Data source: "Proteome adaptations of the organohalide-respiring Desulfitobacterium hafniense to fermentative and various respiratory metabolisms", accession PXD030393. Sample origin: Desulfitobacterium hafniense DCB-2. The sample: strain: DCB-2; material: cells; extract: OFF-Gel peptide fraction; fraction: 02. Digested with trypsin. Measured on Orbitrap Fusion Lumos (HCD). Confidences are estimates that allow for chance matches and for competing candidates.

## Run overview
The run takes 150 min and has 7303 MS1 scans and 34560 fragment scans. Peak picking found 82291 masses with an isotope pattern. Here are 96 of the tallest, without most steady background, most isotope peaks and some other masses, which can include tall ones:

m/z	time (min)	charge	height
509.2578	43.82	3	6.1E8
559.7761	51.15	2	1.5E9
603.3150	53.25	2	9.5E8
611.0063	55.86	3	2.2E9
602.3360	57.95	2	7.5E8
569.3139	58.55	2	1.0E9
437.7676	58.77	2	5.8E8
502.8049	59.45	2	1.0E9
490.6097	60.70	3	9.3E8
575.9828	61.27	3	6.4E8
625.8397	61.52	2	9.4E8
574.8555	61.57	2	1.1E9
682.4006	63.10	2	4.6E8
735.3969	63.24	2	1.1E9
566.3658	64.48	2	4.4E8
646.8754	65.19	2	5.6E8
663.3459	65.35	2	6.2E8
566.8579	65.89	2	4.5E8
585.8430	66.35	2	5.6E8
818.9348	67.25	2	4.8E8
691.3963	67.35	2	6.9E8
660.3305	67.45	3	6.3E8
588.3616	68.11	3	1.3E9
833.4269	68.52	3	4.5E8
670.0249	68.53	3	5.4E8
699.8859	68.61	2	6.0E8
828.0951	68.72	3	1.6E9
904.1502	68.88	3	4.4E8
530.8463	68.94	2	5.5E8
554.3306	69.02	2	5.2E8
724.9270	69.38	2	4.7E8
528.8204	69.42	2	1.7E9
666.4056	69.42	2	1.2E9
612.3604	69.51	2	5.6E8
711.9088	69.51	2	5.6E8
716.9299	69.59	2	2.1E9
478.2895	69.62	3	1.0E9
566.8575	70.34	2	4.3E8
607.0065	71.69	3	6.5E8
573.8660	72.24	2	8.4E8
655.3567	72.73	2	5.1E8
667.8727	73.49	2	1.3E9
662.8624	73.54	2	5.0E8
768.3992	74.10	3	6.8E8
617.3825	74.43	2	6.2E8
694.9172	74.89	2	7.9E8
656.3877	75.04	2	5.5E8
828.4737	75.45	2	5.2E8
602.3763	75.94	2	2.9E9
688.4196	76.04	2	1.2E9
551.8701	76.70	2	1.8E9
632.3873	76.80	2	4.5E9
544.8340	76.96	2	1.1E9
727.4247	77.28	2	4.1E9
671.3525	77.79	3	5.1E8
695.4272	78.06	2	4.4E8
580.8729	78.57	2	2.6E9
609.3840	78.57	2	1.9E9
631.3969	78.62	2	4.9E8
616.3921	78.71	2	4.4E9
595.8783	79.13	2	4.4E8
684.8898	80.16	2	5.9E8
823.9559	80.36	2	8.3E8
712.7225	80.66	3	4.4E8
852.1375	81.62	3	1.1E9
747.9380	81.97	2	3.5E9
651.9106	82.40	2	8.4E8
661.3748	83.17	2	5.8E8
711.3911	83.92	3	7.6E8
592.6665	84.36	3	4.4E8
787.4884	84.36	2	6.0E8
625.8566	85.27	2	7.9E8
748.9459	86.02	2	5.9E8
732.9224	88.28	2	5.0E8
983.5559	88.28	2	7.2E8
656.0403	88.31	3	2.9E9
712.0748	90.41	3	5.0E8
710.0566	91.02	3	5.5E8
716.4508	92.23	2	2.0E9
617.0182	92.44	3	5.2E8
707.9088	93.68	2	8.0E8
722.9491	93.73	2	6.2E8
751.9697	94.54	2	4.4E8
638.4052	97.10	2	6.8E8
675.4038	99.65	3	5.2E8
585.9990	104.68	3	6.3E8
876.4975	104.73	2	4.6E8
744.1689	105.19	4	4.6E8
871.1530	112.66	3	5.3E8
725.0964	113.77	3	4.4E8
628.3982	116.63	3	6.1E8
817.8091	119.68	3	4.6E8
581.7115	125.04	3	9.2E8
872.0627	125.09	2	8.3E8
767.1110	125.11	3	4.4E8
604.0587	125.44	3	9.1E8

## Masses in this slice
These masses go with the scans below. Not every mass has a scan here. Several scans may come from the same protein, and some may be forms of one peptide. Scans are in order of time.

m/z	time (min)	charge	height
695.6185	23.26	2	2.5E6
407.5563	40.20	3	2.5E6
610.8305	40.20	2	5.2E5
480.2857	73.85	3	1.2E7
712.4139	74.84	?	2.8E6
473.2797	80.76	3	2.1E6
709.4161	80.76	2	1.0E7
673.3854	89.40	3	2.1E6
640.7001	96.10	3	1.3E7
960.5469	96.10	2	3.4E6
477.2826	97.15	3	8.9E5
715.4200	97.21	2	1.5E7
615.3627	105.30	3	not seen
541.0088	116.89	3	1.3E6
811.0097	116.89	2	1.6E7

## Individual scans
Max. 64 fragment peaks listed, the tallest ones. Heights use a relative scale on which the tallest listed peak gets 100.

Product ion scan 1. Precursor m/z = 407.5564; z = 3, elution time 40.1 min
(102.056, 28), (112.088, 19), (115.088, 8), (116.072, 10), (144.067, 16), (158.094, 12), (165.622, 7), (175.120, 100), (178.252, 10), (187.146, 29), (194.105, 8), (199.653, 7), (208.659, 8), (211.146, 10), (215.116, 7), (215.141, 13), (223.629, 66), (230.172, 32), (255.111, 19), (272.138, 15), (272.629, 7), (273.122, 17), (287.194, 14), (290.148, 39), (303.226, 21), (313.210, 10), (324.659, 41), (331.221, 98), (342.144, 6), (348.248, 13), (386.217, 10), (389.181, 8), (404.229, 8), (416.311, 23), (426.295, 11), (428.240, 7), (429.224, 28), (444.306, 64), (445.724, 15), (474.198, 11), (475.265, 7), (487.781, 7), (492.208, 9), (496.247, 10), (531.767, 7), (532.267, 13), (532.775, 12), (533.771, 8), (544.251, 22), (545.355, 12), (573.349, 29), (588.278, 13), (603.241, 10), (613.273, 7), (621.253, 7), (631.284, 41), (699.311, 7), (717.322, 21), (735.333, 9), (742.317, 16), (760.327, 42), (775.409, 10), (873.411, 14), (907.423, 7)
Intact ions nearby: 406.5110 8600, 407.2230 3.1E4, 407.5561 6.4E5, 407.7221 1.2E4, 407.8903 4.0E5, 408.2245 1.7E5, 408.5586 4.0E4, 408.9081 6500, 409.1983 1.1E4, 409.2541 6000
Top hit: [TMT6plex]-TIESDRDR
Certainty: high
Other contenders: none close
Protein: Ferrous iron transport protein B (Dhaf_3459, B8FQ16)
Annotation: 175.120 -> y1, 331.221 -> b1, 223.629 -> y3(2+), 444.306 -> b2, 760.327 -> y6-NH3, 631.284 -> y5-NH3, 324.659 -> y5(2+), 290.148 -> y2, 230.172 -> intact tag, 573.349 -> b3, 429.224 -> y3-NH3, 102.056 -> imm. E, 416.311 -> a2, 544.251 -> y4-NH3, 303.226 -> a1, 112.088 -> imm. R-NH3, 273.122 -> y2-NH3, 272.138 -> y2-H2O, 445.724 -> y7(2+), 873.411 -> y7-NH3, 545.355 -> a3, 158.094 -> y1-NH3, 474.198 -> internal SDRD, 426.295 -> b2-H2O, 775.409 -> b5, 389.181 -> y6(2+), 428.240 -> y3-H2O, 215.116 -> y3-NH3(2+), 272.629 -> y4-NH3(2+)

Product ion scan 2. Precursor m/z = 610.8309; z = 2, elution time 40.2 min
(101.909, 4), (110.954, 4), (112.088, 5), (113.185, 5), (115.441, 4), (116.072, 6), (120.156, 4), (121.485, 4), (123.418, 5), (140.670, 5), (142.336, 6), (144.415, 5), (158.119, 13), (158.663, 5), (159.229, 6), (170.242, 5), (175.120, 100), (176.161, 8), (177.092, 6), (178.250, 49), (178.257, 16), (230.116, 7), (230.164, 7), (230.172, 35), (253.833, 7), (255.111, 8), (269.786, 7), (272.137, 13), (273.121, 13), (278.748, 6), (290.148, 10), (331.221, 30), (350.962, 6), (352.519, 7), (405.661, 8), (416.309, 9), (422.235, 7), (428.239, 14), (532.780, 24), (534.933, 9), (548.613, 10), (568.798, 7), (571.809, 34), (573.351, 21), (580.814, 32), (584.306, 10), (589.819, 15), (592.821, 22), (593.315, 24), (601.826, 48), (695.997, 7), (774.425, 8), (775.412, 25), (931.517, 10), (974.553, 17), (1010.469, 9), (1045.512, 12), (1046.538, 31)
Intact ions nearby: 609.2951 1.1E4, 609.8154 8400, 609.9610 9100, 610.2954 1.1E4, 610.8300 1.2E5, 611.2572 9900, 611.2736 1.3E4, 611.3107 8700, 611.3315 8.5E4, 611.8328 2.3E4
Same neutral mass as scan 1, at another charge and at about the same time. Recurring here: scan 1's b1, b3, b5, y1 and y2.
Top hit: [TMT6plex]-TIESDRDR
Certainty: fairly high
Other contenders: none close
Protein: Ferrous iron transport protein B (Dhaf_3459, B8FQ16)
Annotation: 175.120 -> y1, 601.826 -> p-H2O(2+), 230.172 -> intact tag, 1046.538 -> b7, 331.221 -> b1, 775.412 -> b5, 573.351 -> b3, 428.239 -> y3-H2O, 272.137 -> y2-H2O, 273.121 -> y2-NH3, 931.517 -> b6, 290.148 -> y2, 416.309 -> a2, 112.088 -> imm. R-NH3

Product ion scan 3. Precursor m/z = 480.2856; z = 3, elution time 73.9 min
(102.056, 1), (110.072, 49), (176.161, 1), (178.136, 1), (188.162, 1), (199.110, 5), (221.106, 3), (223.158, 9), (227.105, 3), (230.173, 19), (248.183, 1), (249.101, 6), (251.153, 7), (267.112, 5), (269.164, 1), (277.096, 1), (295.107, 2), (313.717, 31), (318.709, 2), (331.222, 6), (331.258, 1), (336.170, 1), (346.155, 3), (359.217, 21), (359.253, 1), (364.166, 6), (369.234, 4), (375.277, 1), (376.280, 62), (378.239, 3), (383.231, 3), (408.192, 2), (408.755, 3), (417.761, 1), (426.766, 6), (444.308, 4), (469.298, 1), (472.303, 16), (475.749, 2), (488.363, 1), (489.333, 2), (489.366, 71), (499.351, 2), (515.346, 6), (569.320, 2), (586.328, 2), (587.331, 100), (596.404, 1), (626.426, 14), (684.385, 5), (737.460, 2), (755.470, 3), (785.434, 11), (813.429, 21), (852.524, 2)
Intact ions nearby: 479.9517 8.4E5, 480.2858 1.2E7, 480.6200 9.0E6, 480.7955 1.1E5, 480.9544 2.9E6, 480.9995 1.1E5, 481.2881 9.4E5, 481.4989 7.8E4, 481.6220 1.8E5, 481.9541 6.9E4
Top hit: [TMT6plex]-ELDPEHLK[TMT6plex]
Certainty: high
Other contenders: none close
Protein: Transposase (Dhaf_4711, B8FXV5)
Annotation: 587.331 -> b3, 489.366 -> y2, 376.280 -> y1, 110.072 -> imm. H, 313.717 -> y3(2+), 813.429 -> b5, 359.217 -> b1, 230.173 -> intact tag, 472.303 -> b2, 626.426 -> y3, 785.434 -> a5, 223.158 -> internal HL-CO, 251.153 -> internal HL, 426.766 -> y5(2+), 331.222 -> a1, 364.166 -> internal PEH, 249.101 -> internal EH-H2O, 267.112 -> internal EH, 684.385 -> b4, 199.110 -> internal PE-CO, 444.308 -> a2, 369.234 -> y4-H2O(2+), 227.105 -> internal PE, 378.239 -> y4(2+), 346.155 -> internal PEH-H2O, 755.470 -> y4, 475.749 -> b6(2+), 737.460 -> y4-H2O, 569.320 -> b3-H2O, 852.524 -> y5, 359.253 -> y1-NH3, 102.056 -> imm. E, 417.761 -> y5-H2O(2+)

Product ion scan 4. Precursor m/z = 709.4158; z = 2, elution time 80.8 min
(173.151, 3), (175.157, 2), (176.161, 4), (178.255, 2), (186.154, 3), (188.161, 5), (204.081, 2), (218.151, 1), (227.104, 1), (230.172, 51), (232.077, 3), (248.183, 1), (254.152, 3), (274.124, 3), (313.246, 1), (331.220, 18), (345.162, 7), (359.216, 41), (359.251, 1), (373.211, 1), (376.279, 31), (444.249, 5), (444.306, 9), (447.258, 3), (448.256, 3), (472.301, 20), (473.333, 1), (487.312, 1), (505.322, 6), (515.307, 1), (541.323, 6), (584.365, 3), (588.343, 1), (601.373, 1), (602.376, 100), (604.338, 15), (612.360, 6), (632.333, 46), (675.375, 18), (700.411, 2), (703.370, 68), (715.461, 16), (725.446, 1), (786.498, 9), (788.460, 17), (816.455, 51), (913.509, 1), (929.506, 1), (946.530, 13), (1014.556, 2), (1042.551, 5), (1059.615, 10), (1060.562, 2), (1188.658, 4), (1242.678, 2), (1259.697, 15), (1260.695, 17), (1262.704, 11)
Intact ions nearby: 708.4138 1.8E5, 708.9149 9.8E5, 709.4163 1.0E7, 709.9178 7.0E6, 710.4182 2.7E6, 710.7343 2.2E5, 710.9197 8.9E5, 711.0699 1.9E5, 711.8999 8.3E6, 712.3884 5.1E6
Top hit: [TMT6plex]-ELC[Carbamidomethyl]ALPEK[TMT6plex]
Certainty: high
Other contenders: none close
Protein: Initiation-control protein YabA (Dhaf_0063, B8FY27)
Annotation: 602.376 -> y3, 703.370 -> b4, 816.455 -> b5, 230.172 -> intact tag, 632.333 -> b3, 359.216 -> b1, 376.279 -> y1, 472.301 -> b2, 675.375 -> a4, 331.220 -> a1, 788.460 -> a5, 715.461 -> y4, 604.338 -> a3, 946.530 -> y6, 1059.615 -> y7, 444.306 -> a2, 786.498 -> y5, 345.162 -> internal LC[Carbamidomethyl]A, 505.322 -> y2, 1042.551 -> b7, 584.365 -> y3-H2O, 232.077 -> internal C[Carbamidomethyl]A, 274.124 -> internal LC[Carbamidomethyl], 700.411 -> p-H2O(2+), 1014.556 -> a7, 204.081 -> internal C[Carbamidomethyl]A-CO, 227.104 -> internal PE, 487.312 -> y2-H2O, 913.509 -> b6, 929.506 -> y6-NH3, 359.251 -> y1-NH3

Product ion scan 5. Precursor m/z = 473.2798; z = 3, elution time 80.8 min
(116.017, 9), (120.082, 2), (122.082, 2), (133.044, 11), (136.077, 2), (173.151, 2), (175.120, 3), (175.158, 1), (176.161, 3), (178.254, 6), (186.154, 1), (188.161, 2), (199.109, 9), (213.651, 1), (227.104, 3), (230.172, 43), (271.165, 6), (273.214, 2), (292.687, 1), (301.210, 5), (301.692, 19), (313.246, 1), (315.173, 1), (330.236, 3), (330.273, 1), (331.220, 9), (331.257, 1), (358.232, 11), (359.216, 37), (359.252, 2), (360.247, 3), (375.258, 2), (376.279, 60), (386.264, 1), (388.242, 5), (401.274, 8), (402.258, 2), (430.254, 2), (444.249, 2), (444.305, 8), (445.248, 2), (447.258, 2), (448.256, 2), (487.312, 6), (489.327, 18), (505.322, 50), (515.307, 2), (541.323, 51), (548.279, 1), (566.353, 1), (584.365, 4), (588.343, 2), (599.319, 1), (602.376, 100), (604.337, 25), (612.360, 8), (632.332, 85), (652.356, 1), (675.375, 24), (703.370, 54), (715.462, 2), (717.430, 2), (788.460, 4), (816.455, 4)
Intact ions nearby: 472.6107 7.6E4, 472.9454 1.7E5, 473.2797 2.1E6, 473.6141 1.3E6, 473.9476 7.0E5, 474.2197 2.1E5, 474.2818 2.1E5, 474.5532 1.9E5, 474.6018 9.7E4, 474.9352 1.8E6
The same neutral mass as scan 4, at another charge and at about the same time. Recurring here: scan 4's b1, b3, b4, b5, y1, y2, y3 and y4.
Top hit: [TMT6plex]-ELC[Carbamidomethyl]ALPEK[TMT6plex]
Certainty: high
Other contenders: none close
Protein: Initiation-control protein YabA (Dhaf_0063, B8FY27)
Annotation: 602.376 -> y3, 632.332 -> b3, 376.279 -> y1, 703.370 -> b4, 505.322 -> y2, 230.172 -> intact tag, 359.216 -> b1, 604.337 -> a3, 675.375 -> a4, 301.692 -> y3(2+), 133.044 -> imm. C(cam), 358.232 -> y4(2+), 331.220 -> a1, 199.109 -> internal PE-CO, 444.305 -> a2, 487.312 -> y2-H2O, 584.365 -> y3-H2O, 816.455 -> b5, 788.460 -> a5, 227.104 -> internal PE, 715.462 -> y4, 359.252 -> y1-NH3, 292.687 -> y3-H2O(2+)

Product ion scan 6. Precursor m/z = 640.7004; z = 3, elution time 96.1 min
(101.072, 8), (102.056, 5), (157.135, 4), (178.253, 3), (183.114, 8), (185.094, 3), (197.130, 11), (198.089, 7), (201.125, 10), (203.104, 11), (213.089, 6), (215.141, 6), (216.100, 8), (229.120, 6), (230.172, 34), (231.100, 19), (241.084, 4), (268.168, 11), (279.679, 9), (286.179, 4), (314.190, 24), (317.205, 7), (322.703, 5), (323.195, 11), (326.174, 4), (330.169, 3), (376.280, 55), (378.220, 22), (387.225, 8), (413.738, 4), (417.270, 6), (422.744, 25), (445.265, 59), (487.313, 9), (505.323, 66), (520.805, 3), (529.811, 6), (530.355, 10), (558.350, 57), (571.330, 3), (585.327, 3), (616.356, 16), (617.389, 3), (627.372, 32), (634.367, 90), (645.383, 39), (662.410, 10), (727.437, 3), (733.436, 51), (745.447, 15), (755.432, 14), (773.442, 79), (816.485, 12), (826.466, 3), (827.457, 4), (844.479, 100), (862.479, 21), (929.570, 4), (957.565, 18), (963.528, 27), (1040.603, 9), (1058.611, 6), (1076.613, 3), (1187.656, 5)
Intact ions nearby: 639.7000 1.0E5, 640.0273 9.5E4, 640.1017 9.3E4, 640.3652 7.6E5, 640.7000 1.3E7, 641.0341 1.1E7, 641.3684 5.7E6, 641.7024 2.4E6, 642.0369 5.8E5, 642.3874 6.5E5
Top hit: [TMT6plex]-SQLSQALTEVEEK[TMT6plex]
Certainty: high
Other contenders: none close
Protein: Initiation-control protein YabA (Dhaf_0063, B8FY27)
Annotation: 844.479 -> b6, 634.367 -> y3, 773.442 -> b5, 505.323 -> y2, 445.265 -> b2, 558.350 -> b3, 376.280 -> y1, 733.436 -> y4, 645.383 -> b4, 230.172 -> intact tag, 627.372 -> b4-H2O, 963.528 -> y6, 862.479 -> y5, 231.100 -> internal TE, 957.565 -> b7, 616.356 -> y3-H2O, 745.447 -> a5, 755.432 -> b5-H2O, 816.485 -> a6, 268.168 -> internal ALT-H2O, 197.130 -> internal LT-H2O, 203.104 -> internal TE-CO, 201.125 -> internal LS, 530.355 -> a3, 487.313 -> y2-H2O, 1040.603 -> b8-H2O, 216.100 -> internal SQ, 101.072 -> imm. Q, 183.114 -> internal LS-H2O, 317.205 -> b1, 198.089 -> internal SQ-H2O, 229.120 -> internal EV, 1058.611 -> b8, 213.089 -> internal TE-H2O, 417.270 -> a2, 215.141 -> internal LT, 1187.656 -> b9, 102.056 -> imm. E, 827.457 -> b6-NH3, 286.179 -> internal ALT, 929.570 -> a7, 1076.613 -> y7, 826.466 -> b6-H2O, 617.389 -> a4, 330.169 -> internal TEV

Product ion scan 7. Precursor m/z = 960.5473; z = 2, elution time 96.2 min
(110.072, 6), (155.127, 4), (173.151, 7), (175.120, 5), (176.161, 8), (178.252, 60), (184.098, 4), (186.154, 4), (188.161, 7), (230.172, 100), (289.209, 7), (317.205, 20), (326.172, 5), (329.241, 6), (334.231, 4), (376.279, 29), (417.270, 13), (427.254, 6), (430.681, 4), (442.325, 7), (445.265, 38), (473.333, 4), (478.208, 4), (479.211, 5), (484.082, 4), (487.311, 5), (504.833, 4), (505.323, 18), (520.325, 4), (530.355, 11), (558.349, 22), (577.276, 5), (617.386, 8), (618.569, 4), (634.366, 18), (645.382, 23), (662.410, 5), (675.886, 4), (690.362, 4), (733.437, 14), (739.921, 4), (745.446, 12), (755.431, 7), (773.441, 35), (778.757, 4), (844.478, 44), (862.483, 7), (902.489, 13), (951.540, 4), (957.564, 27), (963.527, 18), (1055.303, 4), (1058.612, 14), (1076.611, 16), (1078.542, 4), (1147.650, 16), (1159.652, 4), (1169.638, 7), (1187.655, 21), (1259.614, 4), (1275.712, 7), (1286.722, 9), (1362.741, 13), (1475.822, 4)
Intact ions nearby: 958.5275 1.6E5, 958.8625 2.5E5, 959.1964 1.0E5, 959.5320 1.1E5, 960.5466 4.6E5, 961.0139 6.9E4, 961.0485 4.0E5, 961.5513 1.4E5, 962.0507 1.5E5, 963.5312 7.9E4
Same neutral mass as scan 6, in a different charge state and at about the same time. Shared peaks include scan 6's b9, y1, y2, y3, y4, y5, y6 and y7.
Top hit: [TMT6plex]-SQLSQALTEVEEK[TMT6plex]
Certainty: high
Other contenders: none close
Protein: Initiation-control protein YabA (Dhaf_0063, B8FY27)
Annotation: 230.172 -> intact tag, 844.478 -> b6, 445.265 -> b2, 773.441 -> b5, 376.279 -> y1, 957.564 -> b7, 645.382 -> b4, 558.349 -> b3, 1187.655 -> b9, 317.205 -> b1, 505.323 -> y2, 634.366 -> y3, 963.527 -> y6, 1147.650 -> y8, 1076.611 -> y7, 733.437 -> y4, 1058.612 -> b8, 417.270 -> a2, 1362.741 -> y10, 745.446 -> a5, 530.355 -> a3, 1286.722 -> b10, 617.386 -> a4, 755.431 -> b5-H2O, 1275.712 -> y9, 862.483 -> y5, 289.209 -> a1, 1169.638 -> b9-H2O, 427.254 -> b2-H2O, 487.311 -> y2-H2O, 951.540 -> p-H2O(2+), 1475.822 -> y11

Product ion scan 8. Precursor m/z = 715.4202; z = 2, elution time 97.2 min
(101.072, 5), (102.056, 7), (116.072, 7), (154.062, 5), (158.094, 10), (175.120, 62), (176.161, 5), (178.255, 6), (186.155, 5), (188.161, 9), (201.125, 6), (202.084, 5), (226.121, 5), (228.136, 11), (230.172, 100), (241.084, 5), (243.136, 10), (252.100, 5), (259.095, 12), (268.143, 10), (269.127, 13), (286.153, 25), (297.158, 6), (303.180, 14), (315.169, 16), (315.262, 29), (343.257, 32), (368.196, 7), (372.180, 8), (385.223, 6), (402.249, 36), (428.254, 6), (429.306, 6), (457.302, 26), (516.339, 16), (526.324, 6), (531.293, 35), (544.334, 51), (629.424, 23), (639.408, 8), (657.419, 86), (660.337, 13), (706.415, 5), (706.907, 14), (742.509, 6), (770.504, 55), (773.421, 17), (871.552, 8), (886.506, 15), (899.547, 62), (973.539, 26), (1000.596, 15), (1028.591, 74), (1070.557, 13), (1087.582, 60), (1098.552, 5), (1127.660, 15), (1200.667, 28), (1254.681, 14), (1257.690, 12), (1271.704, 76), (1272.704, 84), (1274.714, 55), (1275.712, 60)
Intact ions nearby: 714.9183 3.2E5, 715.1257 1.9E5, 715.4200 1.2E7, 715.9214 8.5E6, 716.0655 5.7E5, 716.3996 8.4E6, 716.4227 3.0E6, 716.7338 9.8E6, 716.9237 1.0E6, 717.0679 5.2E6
Top hit: [TMT6plex]-LNSLIEEVQR
Certainty: high
Other contenders: none close
Protein: Initiation-control protein YabA (Dhaf_0063, B8FY27)
Annotation: 230.172 -> intact tag, 657.419 -> b4, 1028.591 -> b7, 899.547 -> b6, 175.120 -> y1, 1087.582 -> y9, 770.504 -> b5, 544.334 -> b3, 402.249 -> y3, 531.293 -> y4, 343.257 -> b1, 315.262 -> a1, 457.302 -> b2, 973.539 -> y8, 286.153 -> y2-NH3, 629.424 -> a4, 773.421 -> y6, 315.169 -> internal NSL, 516.339 -> a3, 886.506 -> y7, 1000.596 -> a7, 1127.660 -> b8, 303.180 -> y2, 706.907 -> p-NH3(2+), 1070.557 -> y9-NH3, 660.337 -> y5, 259.095 -> internal EE, 228.136 -> internal VQ, 158.094 -> y1-NH3, 243.136 -> internal IE, 871.552 -> a6, 639.408 -> b4-H2O, 372.180 -> internal IEE, 102.056 -> imm. E, 742.509 -> a5, 297.158 -> internal NSL-H2O, 385.223 -> y3-NH3, 428.254 -> internal NSLI, 526.324 -> b3-H2O, 429.306 -> a2, 201.125 -> internal SL, 202.084 -> internal NS, 706.415 -> p-H2O(2+), 241.084 -> internal EE-H2O, 101.072 -> imm. Q

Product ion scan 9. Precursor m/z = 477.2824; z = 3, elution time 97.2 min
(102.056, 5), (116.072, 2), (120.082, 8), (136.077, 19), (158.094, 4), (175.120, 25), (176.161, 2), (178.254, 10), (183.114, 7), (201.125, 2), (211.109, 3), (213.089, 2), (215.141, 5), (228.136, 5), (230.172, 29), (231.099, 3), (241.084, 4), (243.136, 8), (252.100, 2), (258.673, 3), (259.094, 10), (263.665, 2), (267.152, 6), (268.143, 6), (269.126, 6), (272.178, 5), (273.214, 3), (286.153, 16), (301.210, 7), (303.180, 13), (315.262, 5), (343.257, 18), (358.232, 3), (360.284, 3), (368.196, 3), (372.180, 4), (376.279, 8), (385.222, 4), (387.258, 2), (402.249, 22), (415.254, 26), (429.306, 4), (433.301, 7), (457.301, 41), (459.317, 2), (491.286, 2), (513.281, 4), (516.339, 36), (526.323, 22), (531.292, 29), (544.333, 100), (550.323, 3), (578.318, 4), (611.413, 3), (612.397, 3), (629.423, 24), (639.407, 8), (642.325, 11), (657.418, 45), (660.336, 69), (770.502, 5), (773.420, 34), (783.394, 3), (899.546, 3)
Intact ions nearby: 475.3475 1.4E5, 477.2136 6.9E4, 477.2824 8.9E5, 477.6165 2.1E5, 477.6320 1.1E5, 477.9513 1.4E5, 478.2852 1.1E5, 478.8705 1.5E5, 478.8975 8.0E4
Same neutral mass as scan 8, at another charge and at about the same time. Shared peaks include scan 8's b5, b6, y1, y2, y3, y4, y5 and y6.
Top hit: [TMT6plex]-LNSLIEEVQR
Certainty: high
Other contenders: none close
Protein: Initiation-control protein YabA (Dhaf_0063, B8FY27)
Annotation: 544.333 -> b3, 660.336 -> y5, 657.418 -> b4, 457.301 -> b2, 516.339 -> a3, 773.420 -> y6, 531.292 -> y4, 230.172 -> intact tag, 175.120 -> y1, 629.423 -> a4, 526.323 -> b3-H2O, 402.249 -> y3, 343.257 -> b1, 286.153 -> y2-NH3, 303.180 -> y2, 642.325 -> y5-H2O, 259.094 -> internal EE, 243.136 -> internal IE, 639.407 -> b4-H2O, 183.114 -> internal SL-H2O, 215.141 -> internal IE-CO, 770.502 -> b5, 315.262 -> a1, 228.136 -> internal VQ, 102.056 -> imm. E, 513.281 -> y4-H2O, 372.180 -> internal IEE, 385.222 -> y3-NH3, 429.306 -> a2, 241.084 -> internal EE-H2O, 158.094 -> y1-NH3, 899.546 -> b6, 231.099 -> internal EE-CO, 201.125 -> internal SL

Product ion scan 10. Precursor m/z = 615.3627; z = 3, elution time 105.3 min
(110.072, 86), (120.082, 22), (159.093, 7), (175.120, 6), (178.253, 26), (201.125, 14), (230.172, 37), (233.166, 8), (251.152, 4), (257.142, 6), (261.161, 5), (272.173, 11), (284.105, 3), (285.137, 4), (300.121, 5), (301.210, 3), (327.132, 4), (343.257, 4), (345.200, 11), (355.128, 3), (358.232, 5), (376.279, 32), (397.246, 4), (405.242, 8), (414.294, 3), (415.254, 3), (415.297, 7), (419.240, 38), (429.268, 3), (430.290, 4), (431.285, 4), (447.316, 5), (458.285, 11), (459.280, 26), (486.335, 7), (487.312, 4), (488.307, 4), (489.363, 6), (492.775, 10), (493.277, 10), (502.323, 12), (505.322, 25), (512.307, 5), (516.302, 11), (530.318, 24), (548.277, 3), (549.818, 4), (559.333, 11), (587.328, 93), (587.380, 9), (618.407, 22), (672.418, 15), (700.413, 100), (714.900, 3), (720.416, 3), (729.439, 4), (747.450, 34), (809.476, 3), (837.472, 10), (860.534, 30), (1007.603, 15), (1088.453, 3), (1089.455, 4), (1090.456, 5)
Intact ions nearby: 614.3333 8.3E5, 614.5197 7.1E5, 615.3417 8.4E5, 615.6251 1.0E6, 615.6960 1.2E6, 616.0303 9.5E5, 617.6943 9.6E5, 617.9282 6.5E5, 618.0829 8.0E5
Top hit: [TMT6plex]-DLEIHFLELEK[TMT6plex]
Certainty: high
Other contenders: none close
Protein: Transposase (Dhaf_4711, B8FXV5)
Annotation: 700.413 -> b4, 587.328 -> b3, 110.072 -> imm. H, 419.240 -> b5(2+), 230.172 -> intact tag, 747.450 -> y4, 376.279 -> y1, 860.534 -> y5, 505.322 -> y2, 618.407 -> y3, 120.082 -> imm. F, 1007.603 -> y6, 672.418 -> a4, 345.200 -> b1, 559.333 -> a3, 458.285 -> b2, 493.277 -> internal LEIH, 492.775 -> b6(2+), 837.472 -> b5, 233.166 -> internal FL-CO, 257.142 -> internal HF-CO, 261.161 -> internal FL, 729.439 -> y4-H2O, 285.137 -> internal HF, 251.152 -> internal IH, 487.312 -> y2-H2O, 430.290 -> a2, 809.476 -> a5

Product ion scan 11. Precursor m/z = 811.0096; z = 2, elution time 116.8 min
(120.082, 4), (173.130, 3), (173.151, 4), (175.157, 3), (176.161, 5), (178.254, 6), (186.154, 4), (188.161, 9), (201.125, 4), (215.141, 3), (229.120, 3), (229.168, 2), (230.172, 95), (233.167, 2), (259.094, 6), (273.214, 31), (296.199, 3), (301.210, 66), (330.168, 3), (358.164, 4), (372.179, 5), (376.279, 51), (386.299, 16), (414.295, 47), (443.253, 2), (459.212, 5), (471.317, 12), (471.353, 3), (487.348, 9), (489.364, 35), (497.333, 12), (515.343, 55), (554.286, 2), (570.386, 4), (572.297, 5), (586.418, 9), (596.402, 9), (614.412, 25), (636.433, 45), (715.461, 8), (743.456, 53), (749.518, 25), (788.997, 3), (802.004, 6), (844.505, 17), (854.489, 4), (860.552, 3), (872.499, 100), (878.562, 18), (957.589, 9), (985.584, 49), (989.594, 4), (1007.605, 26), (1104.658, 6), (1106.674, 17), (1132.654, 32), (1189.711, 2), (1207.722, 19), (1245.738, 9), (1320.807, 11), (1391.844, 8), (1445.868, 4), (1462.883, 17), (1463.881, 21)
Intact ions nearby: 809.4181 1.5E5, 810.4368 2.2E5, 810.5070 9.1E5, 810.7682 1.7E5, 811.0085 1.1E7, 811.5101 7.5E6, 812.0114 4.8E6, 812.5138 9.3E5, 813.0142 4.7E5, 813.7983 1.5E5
Top hit: [TMT6plex]-ALTVEEIFLK[TMT6plex]
Certainty: high
Other contenders: none close
Protein: Transposase (Dhaf_4711, B8FXV5)
Annotation: 872.499 -> b6, 230.172 -> intact tag, 301.210 -> b1, 515.343 -> b3, 743.456 -> b5, 376.279 -> y1, 985.584 -> b7, 414.295 -> b2, 636.433 -> y3, 489.364 -> y2, 1132.654 -> b8, 273.214 -> a1, 1007.605 -> y6, 614.412 -> b4, 749.518 -> y4, 1207.722 -> y8, 878.562 -> y5, 844.505 -> a6, 1106.674 -> y7, 386.299 -> a2, 497.333 -> b3-H2O, 1320.807 -> y9, 596.402 -> b4-H2O, 957.589 -> a7, 586.418 -> a4, 1245.738 -> b9, 487.348 -> a3, 715.461 -> a5, 259.094 -> internal EE, 1104.658 -> a8, 802.004 -> p-H2O(2+), 459.212 -> internal TVEE, 372.179 -> internal EEI, 120.082 -> imm. F, 201.125 -> internal TV, 358.164 -> internal VEE, 989.594 -> y6-H2O, 854.489 -> b6-H2O, 471.353 -> y2-H2O, 860.552 -> y5-H2O, 173.130 -> internal TV-CO, 229.120 -> internal VE, 330.168 -> internal TVE, 215.141 -> internal LT, 443.253 -> internal LTVE, 1189.711 -> y8-H2O

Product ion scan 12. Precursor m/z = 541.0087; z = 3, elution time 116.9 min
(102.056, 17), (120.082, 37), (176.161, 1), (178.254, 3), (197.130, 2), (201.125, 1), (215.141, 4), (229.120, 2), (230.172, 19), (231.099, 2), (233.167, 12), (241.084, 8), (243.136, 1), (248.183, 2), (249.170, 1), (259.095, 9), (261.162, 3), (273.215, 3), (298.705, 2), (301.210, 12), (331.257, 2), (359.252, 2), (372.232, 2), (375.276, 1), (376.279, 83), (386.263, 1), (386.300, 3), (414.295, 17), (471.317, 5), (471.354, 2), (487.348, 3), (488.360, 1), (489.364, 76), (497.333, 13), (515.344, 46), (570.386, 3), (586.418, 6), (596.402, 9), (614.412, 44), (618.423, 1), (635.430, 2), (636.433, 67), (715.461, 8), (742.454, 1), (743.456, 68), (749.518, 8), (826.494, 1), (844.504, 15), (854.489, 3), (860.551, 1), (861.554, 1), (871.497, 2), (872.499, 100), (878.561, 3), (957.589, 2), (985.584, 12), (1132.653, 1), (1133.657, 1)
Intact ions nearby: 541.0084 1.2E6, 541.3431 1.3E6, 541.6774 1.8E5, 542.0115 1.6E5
The same neutral mass as scan 11, at another charge and at about the same time. The peaks in common include that scan's b6, b7, b8, y1, y2, y3, y4 and y5.
Top hit: [TMT6plex]-ALTVEEIFLK[TMT6plex]
Certainty: high
Other contenders: none close
Protein: Transposase (Dhaf_4711, B8FXV5)
Annotation: 872.499 -> b6, 376.279 -> y1, 489.364 -> y2, 743.456 -> b5, 636.433 -> y3, 515.344 -> b3, 614.412 -> b4, 120.082 -> imm. F, 230.172 -> intact tag, 414.295 -> b2, 102.056 -> imm. E, 844.504 -> a6, 497.333 -> b3-H2O, 985.584 -> b7, 233.167 -> internal IF-CO, 301.210 -> b1, 259.095 -> internal EE, 596.402 -> b4-H2O, 241.084 -> internal EE-H2O, 749.518 -> y4, 715.461 -> a5, 586.418 -> a4, 215.141 -> internal LT, 487.348 -> a3, 386.300 -> a2, 273.215 -> a1, 854.489 -> b6-H2O, 261.162 -> internal IF, 878.561 -> y5, 957.589 -> a7, 197.130 -> internal LT-H2O, 229.120 -> internal VE, 359.252 -> y1-NH3, 471.354 -> y2-H2O, 231.099 -> internal EE-CO, 1133.657 -> b8+i, 618.423 -> y3-H2O, 243.136 -> internal EI, 201.125 -> internal TV, 1132.653 -> b8, 861.554 -> y5-H2O+i, 860.551 -> y5-H2O

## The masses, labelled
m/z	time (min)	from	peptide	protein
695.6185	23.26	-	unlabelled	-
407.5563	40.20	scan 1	[TMT6plex]-TIESDRDR	Ferrous iron transport protein B (B8FQ16)
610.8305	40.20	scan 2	[TMT6plex]-TIESDRDR	Ferrous iron transport protein B (B8FQ16)
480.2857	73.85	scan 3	[TMT6plex]-ELDPEHLK[TMT6plex]	Transposase (B8FXV5)
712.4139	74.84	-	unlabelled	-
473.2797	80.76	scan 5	[TMT6plex]-ELC[Carbamidomethyl]ALPEK[TMT6plex]	Initiation-control protein YabA (B8FY27)
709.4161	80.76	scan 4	[TMT6plex]-ELC[Carbamidomethyl]ALPEK[TMT6plex]	Initiation-control protein YabA (B8FY27)
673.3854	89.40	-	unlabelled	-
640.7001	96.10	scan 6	[TMT6plex]-SQLSQALTEVEEK[TMT6plex]	Initiation-control protein YabA (B8FY27)
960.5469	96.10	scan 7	[TMT6plex]-SQLSQALTEVEEK[TMT6plex]	Initiation-control protein YabA (B8FY27)
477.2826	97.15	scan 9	[TMT6plex]-LNSLIEEVQR	Initiation-control protein YabA (B8FY27)
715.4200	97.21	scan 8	[TMT6plex]-LNSLIEEVQR	Initiation-control protein YabA (B8FY27)
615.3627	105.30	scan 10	[TMT6plex]-DLEIHFLELEK[TMT6plex]	Transposase (B8FXV5)
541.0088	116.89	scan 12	[TMT6plex]-ALTVEEIFLK[TMT6plex]	Transposase (B8FXV5)
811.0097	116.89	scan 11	[TMT6plex]-ALTVEEIFLK[TMT6plex]	Transposase (B8FXV5)

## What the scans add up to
- Scans 3, 10, 11 and 12: 3 peptides of Transposase (Dhaf_4711, B8FXV5). These scans cover residues 51-58, 151-161 and 201-210 of its 293 residues.
- Scans 4, 5, 6, 7, 8 and 9: 3 peptides of Initiation-control protein YabA (Dhaf_0063, B8FY27). These scans cover residues 2-24 and 42-49 of its 103 residues.